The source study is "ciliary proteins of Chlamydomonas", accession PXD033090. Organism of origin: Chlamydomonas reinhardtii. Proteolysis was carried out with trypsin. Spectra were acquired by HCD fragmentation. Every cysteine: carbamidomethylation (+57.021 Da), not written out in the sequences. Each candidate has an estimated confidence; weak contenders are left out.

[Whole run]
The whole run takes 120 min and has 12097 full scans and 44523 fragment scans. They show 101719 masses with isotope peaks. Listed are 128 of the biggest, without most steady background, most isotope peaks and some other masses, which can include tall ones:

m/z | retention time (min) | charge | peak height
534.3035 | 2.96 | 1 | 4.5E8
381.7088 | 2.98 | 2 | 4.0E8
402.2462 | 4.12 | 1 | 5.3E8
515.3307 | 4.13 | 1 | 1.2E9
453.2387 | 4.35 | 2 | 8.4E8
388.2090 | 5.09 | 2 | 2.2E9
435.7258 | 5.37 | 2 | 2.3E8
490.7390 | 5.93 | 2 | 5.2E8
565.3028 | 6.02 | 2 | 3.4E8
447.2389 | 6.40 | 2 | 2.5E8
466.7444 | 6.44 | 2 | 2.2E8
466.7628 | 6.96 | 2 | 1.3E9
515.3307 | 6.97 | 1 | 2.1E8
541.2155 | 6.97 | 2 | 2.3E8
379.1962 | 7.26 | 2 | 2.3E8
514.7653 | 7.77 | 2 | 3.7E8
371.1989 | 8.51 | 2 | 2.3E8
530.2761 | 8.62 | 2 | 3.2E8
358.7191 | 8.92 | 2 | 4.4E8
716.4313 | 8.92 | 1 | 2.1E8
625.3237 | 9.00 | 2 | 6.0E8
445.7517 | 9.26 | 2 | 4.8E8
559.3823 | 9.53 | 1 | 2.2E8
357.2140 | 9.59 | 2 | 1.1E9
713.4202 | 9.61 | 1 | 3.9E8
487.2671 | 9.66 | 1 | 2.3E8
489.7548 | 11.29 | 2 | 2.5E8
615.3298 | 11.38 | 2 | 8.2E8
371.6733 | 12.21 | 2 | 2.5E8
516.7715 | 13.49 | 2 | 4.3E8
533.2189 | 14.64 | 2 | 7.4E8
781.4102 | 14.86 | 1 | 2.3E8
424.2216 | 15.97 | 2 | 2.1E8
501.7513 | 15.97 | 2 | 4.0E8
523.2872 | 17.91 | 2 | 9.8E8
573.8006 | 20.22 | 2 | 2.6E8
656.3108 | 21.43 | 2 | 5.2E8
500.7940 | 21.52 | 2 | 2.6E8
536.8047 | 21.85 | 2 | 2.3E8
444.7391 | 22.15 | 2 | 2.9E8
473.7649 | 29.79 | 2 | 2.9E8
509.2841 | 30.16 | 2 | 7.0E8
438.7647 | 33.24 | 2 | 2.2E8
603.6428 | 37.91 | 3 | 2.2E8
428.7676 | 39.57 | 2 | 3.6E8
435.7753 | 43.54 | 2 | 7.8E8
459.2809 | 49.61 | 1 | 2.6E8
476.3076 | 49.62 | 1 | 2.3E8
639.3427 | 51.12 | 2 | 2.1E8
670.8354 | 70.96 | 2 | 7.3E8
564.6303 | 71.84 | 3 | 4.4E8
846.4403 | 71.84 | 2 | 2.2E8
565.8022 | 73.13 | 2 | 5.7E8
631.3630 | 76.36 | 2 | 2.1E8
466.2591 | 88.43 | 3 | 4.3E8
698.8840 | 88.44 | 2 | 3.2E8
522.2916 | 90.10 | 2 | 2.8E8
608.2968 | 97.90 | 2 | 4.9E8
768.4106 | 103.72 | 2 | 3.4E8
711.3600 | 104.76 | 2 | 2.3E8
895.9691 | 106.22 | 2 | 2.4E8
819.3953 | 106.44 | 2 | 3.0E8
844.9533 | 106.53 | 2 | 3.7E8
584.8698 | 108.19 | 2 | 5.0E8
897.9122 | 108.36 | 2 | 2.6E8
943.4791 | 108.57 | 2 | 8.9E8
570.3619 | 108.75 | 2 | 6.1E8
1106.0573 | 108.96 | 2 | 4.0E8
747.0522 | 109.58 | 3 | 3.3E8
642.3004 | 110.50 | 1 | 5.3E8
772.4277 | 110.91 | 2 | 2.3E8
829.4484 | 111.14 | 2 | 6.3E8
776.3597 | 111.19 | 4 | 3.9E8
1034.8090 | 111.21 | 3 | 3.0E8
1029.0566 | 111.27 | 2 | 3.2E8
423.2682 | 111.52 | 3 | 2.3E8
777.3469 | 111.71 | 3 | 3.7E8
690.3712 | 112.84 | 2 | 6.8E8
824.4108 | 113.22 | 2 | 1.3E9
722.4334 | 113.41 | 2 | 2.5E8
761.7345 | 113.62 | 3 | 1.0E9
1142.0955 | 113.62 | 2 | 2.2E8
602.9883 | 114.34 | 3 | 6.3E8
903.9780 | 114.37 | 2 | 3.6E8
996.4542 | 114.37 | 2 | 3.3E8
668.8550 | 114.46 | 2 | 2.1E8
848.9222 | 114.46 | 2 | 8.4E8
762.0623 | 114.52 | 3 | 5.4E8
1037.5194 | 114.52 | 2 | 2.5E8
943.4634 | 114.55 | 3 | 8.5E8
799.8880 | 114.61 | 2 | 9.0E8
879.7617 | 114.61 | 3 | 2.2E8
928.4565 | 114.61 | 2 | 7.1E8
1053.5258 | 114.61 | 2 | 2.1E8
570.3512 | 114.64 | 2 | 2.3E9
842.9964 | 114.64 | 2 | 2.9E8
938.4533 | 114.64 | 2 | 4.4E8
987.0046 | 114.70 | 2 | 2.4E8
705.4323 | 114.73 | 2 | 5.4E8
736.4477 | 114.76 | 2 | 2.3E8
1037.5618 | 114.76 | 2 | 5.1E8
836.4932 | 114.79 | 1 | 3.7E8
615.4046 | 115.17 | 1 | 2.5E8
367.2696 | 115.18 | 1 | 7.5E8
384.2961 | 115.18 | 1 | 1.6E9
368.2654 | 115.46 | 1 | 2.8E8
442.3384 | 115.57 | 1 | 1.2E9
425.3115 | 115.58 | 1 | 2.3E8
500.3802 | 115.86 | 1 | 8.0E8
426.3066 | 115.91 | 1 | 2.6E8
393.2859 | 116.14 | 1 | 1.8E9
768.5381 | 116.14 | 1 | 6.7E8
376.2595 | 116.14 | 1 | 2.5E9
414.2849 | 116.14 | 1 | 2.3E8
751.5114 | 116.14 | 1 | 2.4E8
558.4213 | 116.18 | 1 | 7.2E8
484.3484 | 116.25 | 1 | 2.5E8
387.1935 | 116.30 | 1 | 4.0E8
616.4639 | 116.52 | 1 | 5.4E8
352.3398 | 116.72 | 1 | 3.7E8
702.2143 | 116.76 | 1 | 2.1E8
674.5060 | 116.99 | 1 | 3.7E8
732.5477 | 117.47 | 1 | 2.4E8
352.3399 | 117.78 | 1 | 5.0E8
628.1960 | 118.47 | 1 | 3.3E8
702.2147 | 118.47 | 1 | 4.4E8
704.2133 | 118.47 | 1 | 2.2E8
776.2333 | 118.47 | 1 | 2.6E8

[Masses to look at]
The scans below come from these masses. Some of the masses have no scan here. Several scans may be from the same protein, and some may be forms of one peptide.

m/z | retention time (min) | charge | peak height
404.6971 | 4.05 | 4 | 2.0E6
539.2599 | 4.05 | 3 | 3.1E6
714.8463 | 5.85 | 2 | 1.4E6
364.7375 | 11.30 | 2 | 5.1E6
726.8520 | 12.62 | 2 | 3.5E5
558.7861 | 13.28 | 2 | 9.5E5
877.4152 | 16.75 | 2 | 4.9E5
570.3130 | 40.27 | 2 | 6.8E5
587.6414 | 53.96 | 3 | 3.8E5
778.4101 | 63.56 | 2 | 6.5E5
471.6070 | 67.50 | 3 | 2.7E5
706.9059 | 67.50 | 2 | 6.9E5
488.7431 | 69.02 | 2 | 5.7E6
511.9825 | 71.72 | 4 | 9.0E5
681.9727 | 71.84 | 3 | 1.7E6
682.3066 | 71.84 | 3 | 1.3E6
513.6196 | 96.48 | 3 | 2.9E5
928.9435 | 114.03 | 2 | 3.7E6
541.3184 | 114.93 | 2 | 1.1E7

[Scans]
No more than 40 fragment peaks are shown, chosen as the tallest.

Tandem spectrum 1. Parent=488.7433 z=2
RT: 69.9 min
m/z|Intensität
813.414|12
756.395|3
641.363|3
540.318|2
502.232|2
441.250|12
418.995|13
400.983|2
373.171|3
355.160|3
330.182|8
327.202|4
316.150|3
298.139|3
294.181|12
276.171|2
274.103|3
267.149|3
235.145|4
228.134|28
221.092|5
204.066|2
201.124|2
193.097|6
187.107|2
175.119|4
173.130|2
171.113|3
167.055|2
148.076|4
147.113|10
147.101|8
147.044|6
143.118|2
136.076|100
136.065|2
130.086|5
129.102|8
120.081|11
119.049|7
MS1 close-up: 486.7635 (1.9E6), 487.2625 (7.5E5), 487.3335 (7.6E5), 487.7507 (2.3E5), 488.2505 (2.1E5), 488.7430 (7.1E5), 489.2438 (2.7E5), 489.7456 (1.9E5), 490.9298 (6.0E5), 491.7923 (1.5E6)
Labelled peaks: 147.113 y1, 294.181 y2, 441.250 y3, 540.318 y4, 641.363 y5, 756.395 y6, 813.414 y7, 221.092 b2, 129.102 y1-H2O, 130.086 y1-NH3, 276.171 y2-H2O, 193.097 a2, 173.130 internal TV-CO, 201.124 internal TV, 274.103 internal GDT, 298.139 internal DTV-H2O, 316.150 internal DTV, 373.171 internal GDTV, 120.081 Imm-F, 136.076 Imm-Y
Match: YGDTVFFK
Probability: 99%

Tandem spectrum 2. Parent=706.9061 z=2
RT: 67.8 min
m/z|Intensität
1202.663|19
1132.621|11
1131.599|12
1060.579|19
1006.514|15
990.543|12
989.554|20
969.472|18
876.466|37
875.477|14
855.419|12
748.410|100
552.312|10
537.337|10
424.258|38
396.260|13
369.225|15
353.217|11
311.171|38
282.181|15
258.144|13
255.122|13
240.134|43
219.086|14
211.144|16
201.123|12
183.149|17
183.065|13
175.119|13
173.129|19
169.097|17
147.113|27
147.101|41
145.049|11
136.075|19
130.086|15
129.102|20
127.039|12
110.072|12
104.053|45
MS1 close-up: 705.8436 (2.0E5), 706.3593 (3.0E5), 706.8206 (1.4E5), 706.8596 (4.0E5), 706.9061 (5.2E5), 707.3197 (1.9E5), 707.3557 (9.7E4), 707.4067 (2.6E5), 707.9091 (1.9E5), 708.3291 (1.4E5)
Labelled peaks: 175.119 y1, 369.225 y3, 748.410 y7, 876.466 y8, 989.554 y9, 1060.579 y10, 1202.663 y12, 211.144 b2, 282.181 b3, 353.217 b4, 424.258 b5, 537.337 b6, 183.149 a2, 396.260 a5, 240.134 internal PAA, 311.171 internal PAAA, 552.312 internal PAAALQ
Match: LPAAALQPGPQPPR
Probability: 99%

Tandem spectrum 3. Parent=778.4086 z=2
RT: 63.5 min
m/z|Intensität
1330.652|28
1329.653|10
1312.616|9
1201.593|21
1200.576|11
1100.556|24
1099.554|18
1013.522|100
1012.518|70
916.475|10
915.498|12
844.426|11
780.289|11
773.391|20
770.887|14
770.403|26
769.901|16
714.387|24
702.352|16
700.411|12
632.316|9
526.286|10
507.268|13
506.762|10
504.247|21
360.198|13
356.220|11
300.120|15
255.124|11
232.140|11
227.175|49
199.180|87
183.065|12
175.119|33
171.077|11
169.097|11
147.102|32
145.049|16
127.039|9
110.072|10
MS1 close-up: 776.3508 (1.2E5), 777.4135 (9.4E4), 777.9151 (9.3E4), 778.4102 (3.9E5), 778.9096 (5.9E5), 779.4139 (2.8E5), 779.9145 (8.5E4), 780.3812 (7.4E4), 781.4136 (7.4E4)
Labelled peaks: 175.119 y1, 360.198 y3, 702.352 y7, 773.391 y8, 844.426 y9, 1012.518 y11, 506.762 y11^2, 1099.554 y12, 227.175 b2, 356.220 b3, 1312.616 y14-NH3, 526.286 b5-H2O, 199.180 a2, 769.901 p-NH3^2, 169.097 internal PA, 770.403 p-NH3^2 iso1, 1100.556 y12 iso1
Match: LIETSPAAAAAAEANR
Probability: 99%

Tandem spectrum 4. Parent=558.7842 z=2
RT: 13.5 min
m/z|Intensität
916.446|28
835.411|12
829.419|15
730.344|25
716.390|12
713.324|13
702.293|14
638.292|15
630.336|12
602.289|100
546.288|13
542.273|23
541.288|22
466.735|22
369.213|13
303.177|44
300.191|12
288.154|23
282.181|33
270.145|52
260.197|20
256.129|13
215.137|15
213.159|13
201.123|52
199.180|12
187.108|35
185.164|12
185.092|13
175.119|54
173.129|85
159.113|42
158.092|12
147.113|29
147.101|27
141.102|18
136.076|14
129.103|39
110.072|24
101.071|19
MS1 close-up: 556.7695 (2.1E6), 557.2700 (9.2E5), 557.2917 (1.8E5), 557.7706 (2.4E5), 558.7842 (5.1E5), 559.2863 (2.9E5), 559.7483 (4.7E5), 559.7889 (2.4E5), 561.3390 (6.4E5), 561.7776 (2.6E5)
Labelled peaks: 175.119 y1, 303.177 y3, 602.289 y6, 730.344 y7, 829.419 y8, 916.446 y9, 201.123 b2, 288.154 b3, 158.092 y1-NH3, 713.324 y7-NH3, 270.145 b3-H2O, 369.213 b4-H2O, 173.129 a2, 159.113 internal SV-CO, 185.092 internal PS, 187.108 internal SV, 282.181 internal LSV-H2O, 300.191 internal LSV, 101.071 Imm-Q
Match: SLSVQPSDGAR
Probability: 90%

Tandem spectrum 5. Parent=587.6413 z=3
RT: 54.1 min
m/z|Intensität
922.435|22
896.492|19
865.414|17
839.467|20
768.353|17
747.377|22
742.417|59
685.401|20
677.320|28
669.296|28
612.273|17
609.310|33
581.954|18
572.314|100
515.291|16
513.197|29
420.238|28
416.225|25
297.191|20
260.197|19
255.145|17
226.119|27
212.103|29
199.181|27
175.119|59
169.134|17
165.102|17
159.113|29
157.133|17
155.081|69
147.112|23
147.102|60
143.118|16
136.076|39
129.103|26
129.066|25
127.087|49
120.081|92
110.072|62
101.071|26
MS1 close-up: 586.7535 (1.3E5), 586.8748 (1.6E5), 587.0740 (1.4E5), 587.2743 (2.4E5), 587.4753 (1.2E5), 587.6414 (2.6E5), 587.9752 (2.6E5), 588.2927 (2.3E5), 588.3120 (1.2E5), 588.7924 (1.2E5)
Labelled peaks: 175.119 y1, 165.102 y3^2, 416.225 y4, 515.291 y5, 572.314 y6, 685.401 y7, 742.417 y8, 839.467 y9, 420.238 y9^2, 896.492 y10, 513.197 b6, 612.273 b7, 669.296 b8, 865.414 b10, 922.435 b11, 255.145 y2-NH3, 581.954 p-NH3^3, 127.087 internal GP-CO, 155.081 internal GP, 212.103 internal GPG, 110.072 Imm-H
Match: SSGSGHVGPVGPGLGVSGPR
Probability: 99%

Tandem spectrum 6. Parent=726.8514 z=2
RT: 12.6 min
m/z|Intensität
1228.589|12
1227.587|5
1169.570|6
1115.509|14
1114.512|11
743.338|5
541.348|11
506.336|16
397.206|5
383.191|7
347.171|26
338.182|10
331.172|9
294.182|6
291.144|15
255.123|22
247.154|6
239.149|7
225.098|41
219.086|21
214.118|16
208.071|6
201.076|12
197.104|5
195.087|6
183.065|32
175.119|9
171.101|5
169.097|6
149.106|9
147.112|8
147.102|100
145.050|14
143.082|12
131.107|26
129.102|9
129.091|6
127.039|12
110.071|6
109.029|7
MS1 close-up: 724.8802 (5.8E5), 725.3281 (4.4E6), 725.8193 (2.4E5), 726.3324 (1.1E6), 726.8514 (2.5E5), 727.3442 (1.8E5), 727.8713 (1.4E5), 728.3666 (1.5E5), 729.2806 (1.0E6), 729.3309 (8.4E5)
Labelled peaks: 175.119 y1, 1114.512 y12, 1227.587 y13, 225.098 b2, 338.182 b3, 197.104 a2, 110.071 Imm-H, 1115.509 y12 iso1, 1228.589 y13 iso1
Match: SHLGTGSSSFSATGR selected as M+1
Probability: 60%

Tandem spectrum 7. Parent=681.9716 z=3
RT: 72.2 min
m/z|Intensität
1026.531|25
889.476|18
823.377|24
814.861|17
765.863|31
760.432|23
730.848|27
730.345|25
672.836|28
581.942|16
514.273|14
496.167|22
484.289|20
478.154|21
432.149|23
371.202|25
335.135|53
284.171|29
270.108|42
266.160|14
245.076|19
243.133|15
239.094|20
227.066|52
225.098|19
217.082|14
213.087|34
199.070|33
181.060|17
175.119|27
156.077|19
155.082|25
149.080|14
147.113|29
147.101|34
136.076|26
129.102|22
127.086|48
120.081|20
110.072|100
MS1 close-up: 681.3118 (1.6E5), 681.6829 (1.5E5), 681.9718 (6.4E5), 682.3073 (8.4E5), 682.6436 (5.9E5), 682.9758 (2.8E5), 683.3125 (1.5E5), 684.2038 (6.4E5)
Labelled peaks: 147.113 y1, 284.171 y2, 371.202 y3, 484.289 y4, 760.432 y6, 889.476 y7, 1026.531 y8, 672.836 y11^2, 730.345 y12^2, 765.863 y13^2, 823.377 y14^2, 245.076 b2, 129.102 y1-H2O, 266.160 y2-H2O, 814.861 y14-NH3^2, 227.066 b2-H2O, 496.167 b5-H2O, 217.082 a2, 127.086 internal GP-CO, 155.082 internal GP, 213.087 internal PD, 225.098 internal SH, 270.108 internal DGP, 110.072 Imm-H, 120.081 Imm-F, 136.076 Imm-Y, 730.848 y12^2 iso1
Match: EDGPDADGNFHEYLLSHK
Probability: 99%

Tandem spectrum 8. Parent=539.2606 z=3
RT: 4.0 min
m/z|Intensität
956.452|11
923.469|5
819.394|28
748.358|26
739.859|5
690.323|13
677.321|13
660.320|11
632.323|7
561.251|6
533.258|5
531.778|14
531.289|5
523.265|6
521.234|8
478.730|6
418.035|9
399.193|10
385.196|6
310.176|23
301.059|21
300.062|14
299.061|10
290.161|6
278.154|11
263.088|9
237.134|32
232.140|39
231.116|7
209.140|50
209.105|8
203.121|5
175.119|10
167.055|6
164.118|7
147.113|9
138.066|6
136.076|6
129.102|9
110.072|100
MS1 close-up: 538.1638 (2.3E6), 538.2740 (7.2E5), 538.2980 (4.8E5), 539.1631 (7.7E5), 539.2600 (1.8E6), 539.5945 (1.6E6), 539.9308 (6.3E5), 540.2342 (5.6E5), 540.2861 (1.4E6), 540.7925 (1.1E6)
Labelled peaks: 175.119 y1, 232.140 y2, 521.234 y5, 677.321 y7, 748.358 y8, 819.394 y9, 956.452 y10, 478.730 y10^2, 690.323 y15^2, 739.859 y16^2, 237.134 b2, 523.265 b6, 660.320 b7, 399.193 b8^2, 290.161 b3-H2O, 209.140 a2, 632.323 a7, 533.258 p-H2O^3, 209.105 internal HA, 110.072 Imm-H
Match: HVAAGSHHAAGVSSDGR
Probability: 99%

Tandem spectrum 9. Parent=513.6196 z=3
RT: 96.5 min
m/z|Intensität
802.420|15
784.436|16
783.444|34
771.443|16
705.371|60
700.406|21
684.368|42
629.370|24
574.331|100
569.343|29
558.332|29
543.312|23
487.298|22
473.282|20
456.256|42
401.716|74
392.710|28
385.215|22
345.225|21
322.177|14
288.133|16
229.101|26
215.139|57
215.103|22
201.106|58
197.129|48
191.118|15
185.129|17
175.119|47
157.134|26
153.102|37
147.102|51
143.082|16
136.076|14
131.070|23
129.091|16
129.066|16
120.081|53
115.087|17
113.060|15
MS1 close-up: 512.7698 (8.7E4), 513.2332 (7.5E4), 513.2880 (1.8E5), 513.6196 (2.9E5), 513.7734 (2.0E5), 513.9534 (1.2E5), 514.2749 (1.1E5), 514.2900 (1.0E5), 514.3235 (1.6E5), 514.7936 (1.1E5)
Labelled peaks: 175.119 y1, 487.298 y4, 558.332 y5, 629.370 y6, 700.406 y7, 771.443 y8, 185.129 b2, 157.134 a2
Match: LAAGGGGAAAAAAAAALQR
Probability: 90%

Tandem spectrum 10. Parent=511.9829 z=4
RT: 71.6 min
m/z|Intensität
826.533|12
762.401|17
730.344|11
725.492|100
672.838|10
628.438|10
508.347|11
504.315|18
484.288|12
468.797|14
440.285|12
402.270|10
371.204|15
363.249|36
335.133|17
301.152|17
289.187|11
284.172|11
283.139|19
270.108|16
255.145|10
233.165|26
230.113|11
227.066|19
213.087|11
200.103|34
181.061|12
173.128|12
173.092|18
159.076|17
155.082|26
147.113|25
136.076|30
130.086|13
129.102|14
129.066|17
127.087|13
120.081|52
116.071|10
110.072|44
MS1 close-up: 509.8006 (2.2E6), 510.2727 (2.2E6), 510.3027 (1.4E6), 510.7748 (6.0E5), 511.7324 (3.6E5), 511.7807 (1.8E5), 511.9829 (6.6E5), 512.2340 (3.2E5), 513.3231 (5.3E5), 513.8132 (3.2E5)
Labelled peaks: 147.113 y1, 284.172 y2, 371.204 y3, 484.288 y4, 672.838 y11^2, 129.102 y1-H2O, 130.086 y1-NH3, 227.066 b2-H2O, 270.108 internal DGP, 110.072 Imm-H, 120.081 Imm-F, 136.076 Imm-Y
Match: EDGPDADGNFHEYLLSHK selected as M+1
Probability: 90%

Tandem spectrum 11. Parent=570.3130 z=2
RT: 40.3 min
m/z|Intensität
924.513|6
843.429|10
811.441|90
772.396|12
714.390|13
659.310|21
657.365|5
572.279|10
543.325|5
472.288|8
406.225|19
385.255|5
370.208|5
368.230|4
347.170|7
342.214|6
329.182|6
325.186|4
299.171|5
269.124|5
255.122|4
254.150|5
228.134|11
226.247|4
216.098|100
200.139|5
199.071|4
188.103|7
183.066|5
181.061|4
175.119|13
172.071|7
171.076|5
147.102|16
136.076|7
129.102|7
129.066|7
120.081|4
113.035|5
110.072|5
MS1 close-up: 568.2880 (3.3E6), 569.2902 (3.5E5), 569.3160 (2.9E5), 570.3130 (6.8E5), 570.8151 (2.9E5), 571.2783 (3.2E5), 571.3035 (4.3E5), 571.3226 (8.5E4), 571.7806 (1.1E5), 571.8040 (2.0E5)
Labelled peaks: 175.119 y1, 385.255 y3, 472.288 y4, 543.325 y5, 657.365 y6, 714.390 y7, 811.441 y8, 406.225 y8^2, 216.098 b2, 329.182 b3, 368.230 y3-NH3, 199.071 b2-NH3, 188.103 a2, 172.071 internal GN, 200.139 internal NL-CO, 228.134 internal NL, 269.124 internal PGN, 325.186 internal NLP
Match: TNLPGNASPLR
Probability: 99%

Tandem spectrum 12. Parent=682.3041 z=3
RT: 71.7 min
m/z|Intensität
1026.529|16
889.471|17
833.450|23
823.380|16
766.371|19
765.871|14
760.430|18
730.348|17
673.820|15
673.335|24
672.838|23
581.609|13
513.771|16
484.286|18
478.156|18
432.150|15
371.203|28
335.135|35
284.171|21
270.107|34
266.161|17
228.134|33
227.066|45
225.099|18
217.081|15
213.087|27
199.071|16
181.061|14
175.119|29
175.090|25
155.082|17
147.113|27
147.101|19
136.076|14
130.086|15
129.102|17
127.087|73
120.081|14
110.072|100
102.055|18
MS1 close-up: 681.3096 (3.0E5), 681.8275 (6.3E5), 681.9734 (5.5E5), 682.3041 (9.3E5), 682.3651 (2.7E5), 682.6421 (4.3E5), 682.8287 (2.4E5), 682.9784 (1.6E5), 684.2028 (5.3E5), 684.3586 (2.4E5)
Labelled peaks: 147.113 y1, 284.171 y2, 371.203 y3, 484.286 y4, 760.430 y6, 889.471 y7, 1026.529 y8, 513.771 y8^2, 672.838 y11^2, 730.348 y12^2, 765.871 y13^2, 823.380 y14^2, 581.609 y15^3, 129.102 y1-H2O, 130.086 y1-NH3, 266.161 y2-H2O, 227.066 b2-H2O, 102.055 a1, 217.081 a2, 127.087 internal GP-CO, 155.082 internal GP, 213.087 internal PD, 225.099 internal SH, 270.107 internal DGP, 110.072 Imm-H, 120.081 Imm-F, 136.076 Imm-Y, 673.335 y11^2 iso1, 766.371 y13^2 iso1
Match: EDGPDADGNFHEYLLSHK selected as M+1
Probability: 65%

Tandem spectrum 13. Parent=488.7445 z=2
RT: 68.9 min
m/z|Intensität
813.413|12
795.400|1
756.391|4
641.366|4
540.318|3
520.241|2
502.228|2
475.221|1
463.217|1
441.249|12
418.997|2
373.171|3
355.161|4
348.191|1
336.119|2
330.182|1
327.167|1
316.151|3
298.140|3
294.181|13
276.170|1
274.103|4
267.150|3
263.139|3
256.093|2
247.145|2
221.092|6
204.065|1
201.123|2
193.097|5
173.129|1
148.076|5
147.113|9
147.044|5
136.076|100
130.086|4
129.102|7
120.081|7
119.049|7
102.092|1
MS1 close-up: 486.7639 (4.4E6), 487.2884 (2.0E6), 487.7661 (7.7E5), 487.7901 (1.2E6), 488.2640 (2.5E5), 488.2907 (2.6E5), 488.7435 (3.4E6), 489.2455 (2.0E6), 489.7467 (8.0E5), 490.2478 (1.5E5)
Same precursor as scan 1. The peaks in common include scan 1's b2, y1, y2, y3, y4, y5, y6 and y7.
Labelled peaks: 147.113 y1, 294.181 y2, 441.249 y3, 540.318 y4, 641.366 y5, 756.391 y6, 813.413 y7, 221.092 b2, 336.119 b3, 129.102 y1-H2O, 130.086 y1-NH3, 276.170 y2-H2O, 795.400 y7-H2O, 193.097 a2, 173.129 internal TV-CO, 201.123 internal TV, 247.145 internal VF, 256.093 internal GDT-H2O, 274.103 internal GDT, 298.140 internal DTV-H2O, 316.151 internal DTV, 330.182 internal TVF-H2O, 348.191 internal TVF, 373.171 internal GDTV, 463.217 internal DTVF, 120.081 Imm-F, 136.076 Imm-Y
Match: YGDTVFFK
Probability: 99%

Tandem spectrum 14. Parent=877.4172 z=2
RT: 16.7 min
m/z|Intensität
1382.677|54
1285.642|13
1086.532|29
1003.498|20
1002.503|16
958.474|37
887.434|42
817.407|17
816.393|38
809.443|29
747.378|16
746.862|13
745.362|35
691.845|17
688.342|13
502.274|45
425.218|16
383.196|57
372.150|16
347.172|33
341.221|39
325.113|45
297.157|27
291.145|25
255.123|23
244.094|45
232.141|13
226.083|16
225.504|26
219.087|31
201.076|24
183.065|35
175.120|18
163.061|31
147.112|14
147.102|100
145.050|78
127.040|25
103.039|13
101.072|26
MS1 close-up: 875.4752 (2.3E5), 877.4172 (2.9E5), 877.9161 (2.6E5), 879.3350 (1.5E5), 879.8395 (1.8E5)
Labelled peaks: 175.120 y1, 232.141 y2, 502.274 y6, 688.342 y8, 745.362 y9, 816.393 y10, 887.434 y11, 958.474 y12, 1086.532 y13, 1285.642 y15, 1382.677 y16, 691.845 y16^2, 244.094 b2, 372.150 b3, 746.862 y17-H2O^2, 226.083 b2-H2O, 297.157 internal QPA, 425.218 internal QQPA, 101.072 Imm-Q
Match: DQQPAQQAAAGADGAAAGR
Probability: 99%

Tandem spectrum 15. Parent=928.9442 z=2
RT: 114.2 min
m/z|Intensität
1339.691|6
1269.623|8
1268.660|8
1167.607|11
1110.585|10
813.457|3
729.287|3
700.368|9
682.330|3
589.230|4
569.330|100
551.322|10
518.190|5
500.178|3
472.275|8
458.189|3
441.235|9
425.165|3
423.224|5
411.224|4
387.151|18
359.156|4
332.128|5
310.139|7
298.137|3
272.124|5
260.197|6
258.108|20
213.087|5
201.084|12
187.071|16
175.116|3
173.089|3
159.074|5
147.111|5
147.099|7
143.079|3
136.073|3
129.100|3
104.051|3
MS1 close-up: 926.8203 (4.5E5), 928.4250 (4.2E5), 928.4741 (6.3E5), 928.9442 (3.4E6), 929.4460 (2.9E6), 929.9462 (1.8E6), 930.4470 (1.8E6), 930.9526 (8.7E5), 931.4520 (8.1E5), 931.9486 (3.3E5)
Labelled peaks: 147.111 y1, 260.197 y2, 472.275 y4, 569.330 y5, 700.368 y6, 813.457 y7, 1110.585 y10, 1167.607 y11, 1268.660 y12, 1339.691 y13, 187.071 b2, 258.108 b3, 387.151 b4, 518.190 b5, 589.230 b6, 551.322 y5-H2O, 500.178 b5-H2O, 729.287 b8-H2O, 159.074 a2, 359.156 a4, 213.087 internal PD, 272.124 internal AAE, 310.139 internal PPD, 332.128 internal AEM, 411.224 internal PAEL, 423.224 internal PPDL, 104.051 Imm-M
Match: DAAEMATGPAELMPPDLK
Probability: 99%

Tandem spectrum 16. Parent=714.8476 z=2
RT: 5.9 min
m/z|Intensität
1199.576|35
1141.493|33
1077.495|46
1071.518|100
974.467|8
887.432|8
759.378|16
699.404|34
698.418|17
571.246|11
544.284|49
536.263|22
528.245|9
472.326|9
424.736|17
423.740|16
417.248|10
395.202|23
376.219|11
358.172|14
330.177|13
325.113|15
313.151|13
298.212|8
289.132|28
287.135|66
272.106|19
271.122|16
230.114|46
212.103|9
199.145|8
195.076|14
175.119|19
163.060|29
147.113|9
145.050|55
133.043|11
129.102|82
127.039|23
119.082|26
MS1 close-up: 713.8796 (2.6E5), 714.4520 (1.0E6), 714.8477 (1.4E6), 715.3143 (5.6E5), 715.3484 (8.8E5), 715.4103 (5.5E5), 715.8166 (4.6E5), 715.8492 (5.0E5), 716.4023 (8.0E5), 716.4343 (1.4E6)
Labelled peaks: 175.119 y1, 544.284 y6, 759.378 y8, 887.432 y9, 974.467 y10, 1071.518 y11, 536.263 y11^2, 1199.576 y13, 230.114 b2, 287.135 b3, 358.172 b4, 212.103 b2-H2O, 330.177 a4, 313.151 internal PSQ, 528.245 internal PSQSQ
Match: TQGAPSQSQPGAGSR
Probability: 99%

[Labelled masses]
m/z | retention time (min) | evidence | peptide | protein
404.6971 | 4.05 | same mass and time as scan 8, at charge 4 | HVAAGSHHAAGVSSDGR | Uncharacterized protein (A0A2K3DAH4)
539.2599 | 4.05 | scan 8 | HVAAGSHHAAGVSSDGR | Uncharacterized protein (A0A2K3DAH4)
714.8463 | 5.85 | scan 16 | TQGAPSQSQPGAGSR | TIR domain-containing protein (A0A2K3E6V3)
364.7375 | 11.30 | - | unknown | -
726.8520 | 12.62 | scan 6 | SHLGTGSSSFSATGR selected as M+1 (uncertain) | EF-hand domain-containing protein (A0A2K3CV82), if the peptide is right
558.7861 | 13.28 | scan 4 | SLSVQPSDGAR | Uncharacterized protein (A0A2K3DAH4)
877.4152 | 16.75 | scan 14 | DQQPAQQAAAGADGAAAGR | Uncharacterized protein (A0A2K3DAH4)
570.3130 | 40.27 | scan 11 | TNLPGNASPLR | EF-hand domain-containing protein (A0A2K3CV82)
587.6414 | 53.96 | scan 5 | SSGSGHVGPVGPGLGVSGPR | Uncharacterized protein (A0A2K3DAH4)
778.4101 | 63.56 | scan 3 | LIETSPAAAAAAEANR | EF-hand domain-containing protein (A0A2K3CV82)
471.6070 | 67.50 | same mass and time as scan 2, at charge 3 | LPAAALQPGPQPPR | EF-hand domain-containing protein (A0A2K3CV82)
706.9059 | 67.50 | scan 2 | LPAAALQPGPQPPR | EF-hand domain-containing protein (A0A2K3CV82)
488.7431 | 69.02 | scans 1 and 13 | YGDTVFFK | MIR domain-containing protein (A0A2K3CTW4)
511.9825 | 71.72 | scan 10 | EDGPDADGNFHEYLLSHK selected as M+1 | MIR domain-containing protein (A0A2K3CTW4)
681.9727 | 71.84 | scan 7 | EDGPDADGNFHEYLLSHK | MIR domain-containing protein (A0A2K3CTW4)
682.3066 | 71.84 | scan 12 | EDGPDADGNFHEYLLSHK selected as M+1 (uncertain) | MIR domain-containing protein (A0A2K3CTW4), if the peptide is right
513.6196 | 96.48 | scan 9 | LAAGGGGAAAAAAAAALQR | TIR domain-containing protein (A0A2K3E6V3)
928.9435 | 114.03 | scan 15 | DAAEMATGPAELMPPDLK | MIR domain-containing protein (A0A2K3CTW4)
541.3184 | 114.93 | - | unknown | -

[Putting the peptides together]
- Scans 1, 7, 10, 13 and 15: 3 peptides of MIR domain-containing protein (CHLRE_16g665450v5, A0A2K3CTW4). These scans cover residues 17-24, 50-67 and 105-122 of its 3210 residues. Scan 12 may belong here too.
- Scans 2, 3 and 11: 3 peptides of EF-hand domain-containing protein (CHLRE_16g678350v5, A0A2K3CV82). These scans cover residues 101-114, 270-280 and 291-306 of its 507 residues. Scan 6 may belong here too.
- Scans 4, 5, 8 and 14: 4 peptides of Uncharacterized protein (CHLRE_10g440550v5, A0A2K3DAH4). These scans cover residues 25-44, 499-515, 1577-1587 and 2764-2782 of its 3892 residues.
- Scans 9 and 16: 2 peptides of TIR domain-containing protein (CHLRE_01g033000v5, A0A2K3E6V3). These scans cover residues 133-147 and 209-227 of its 1534 residues.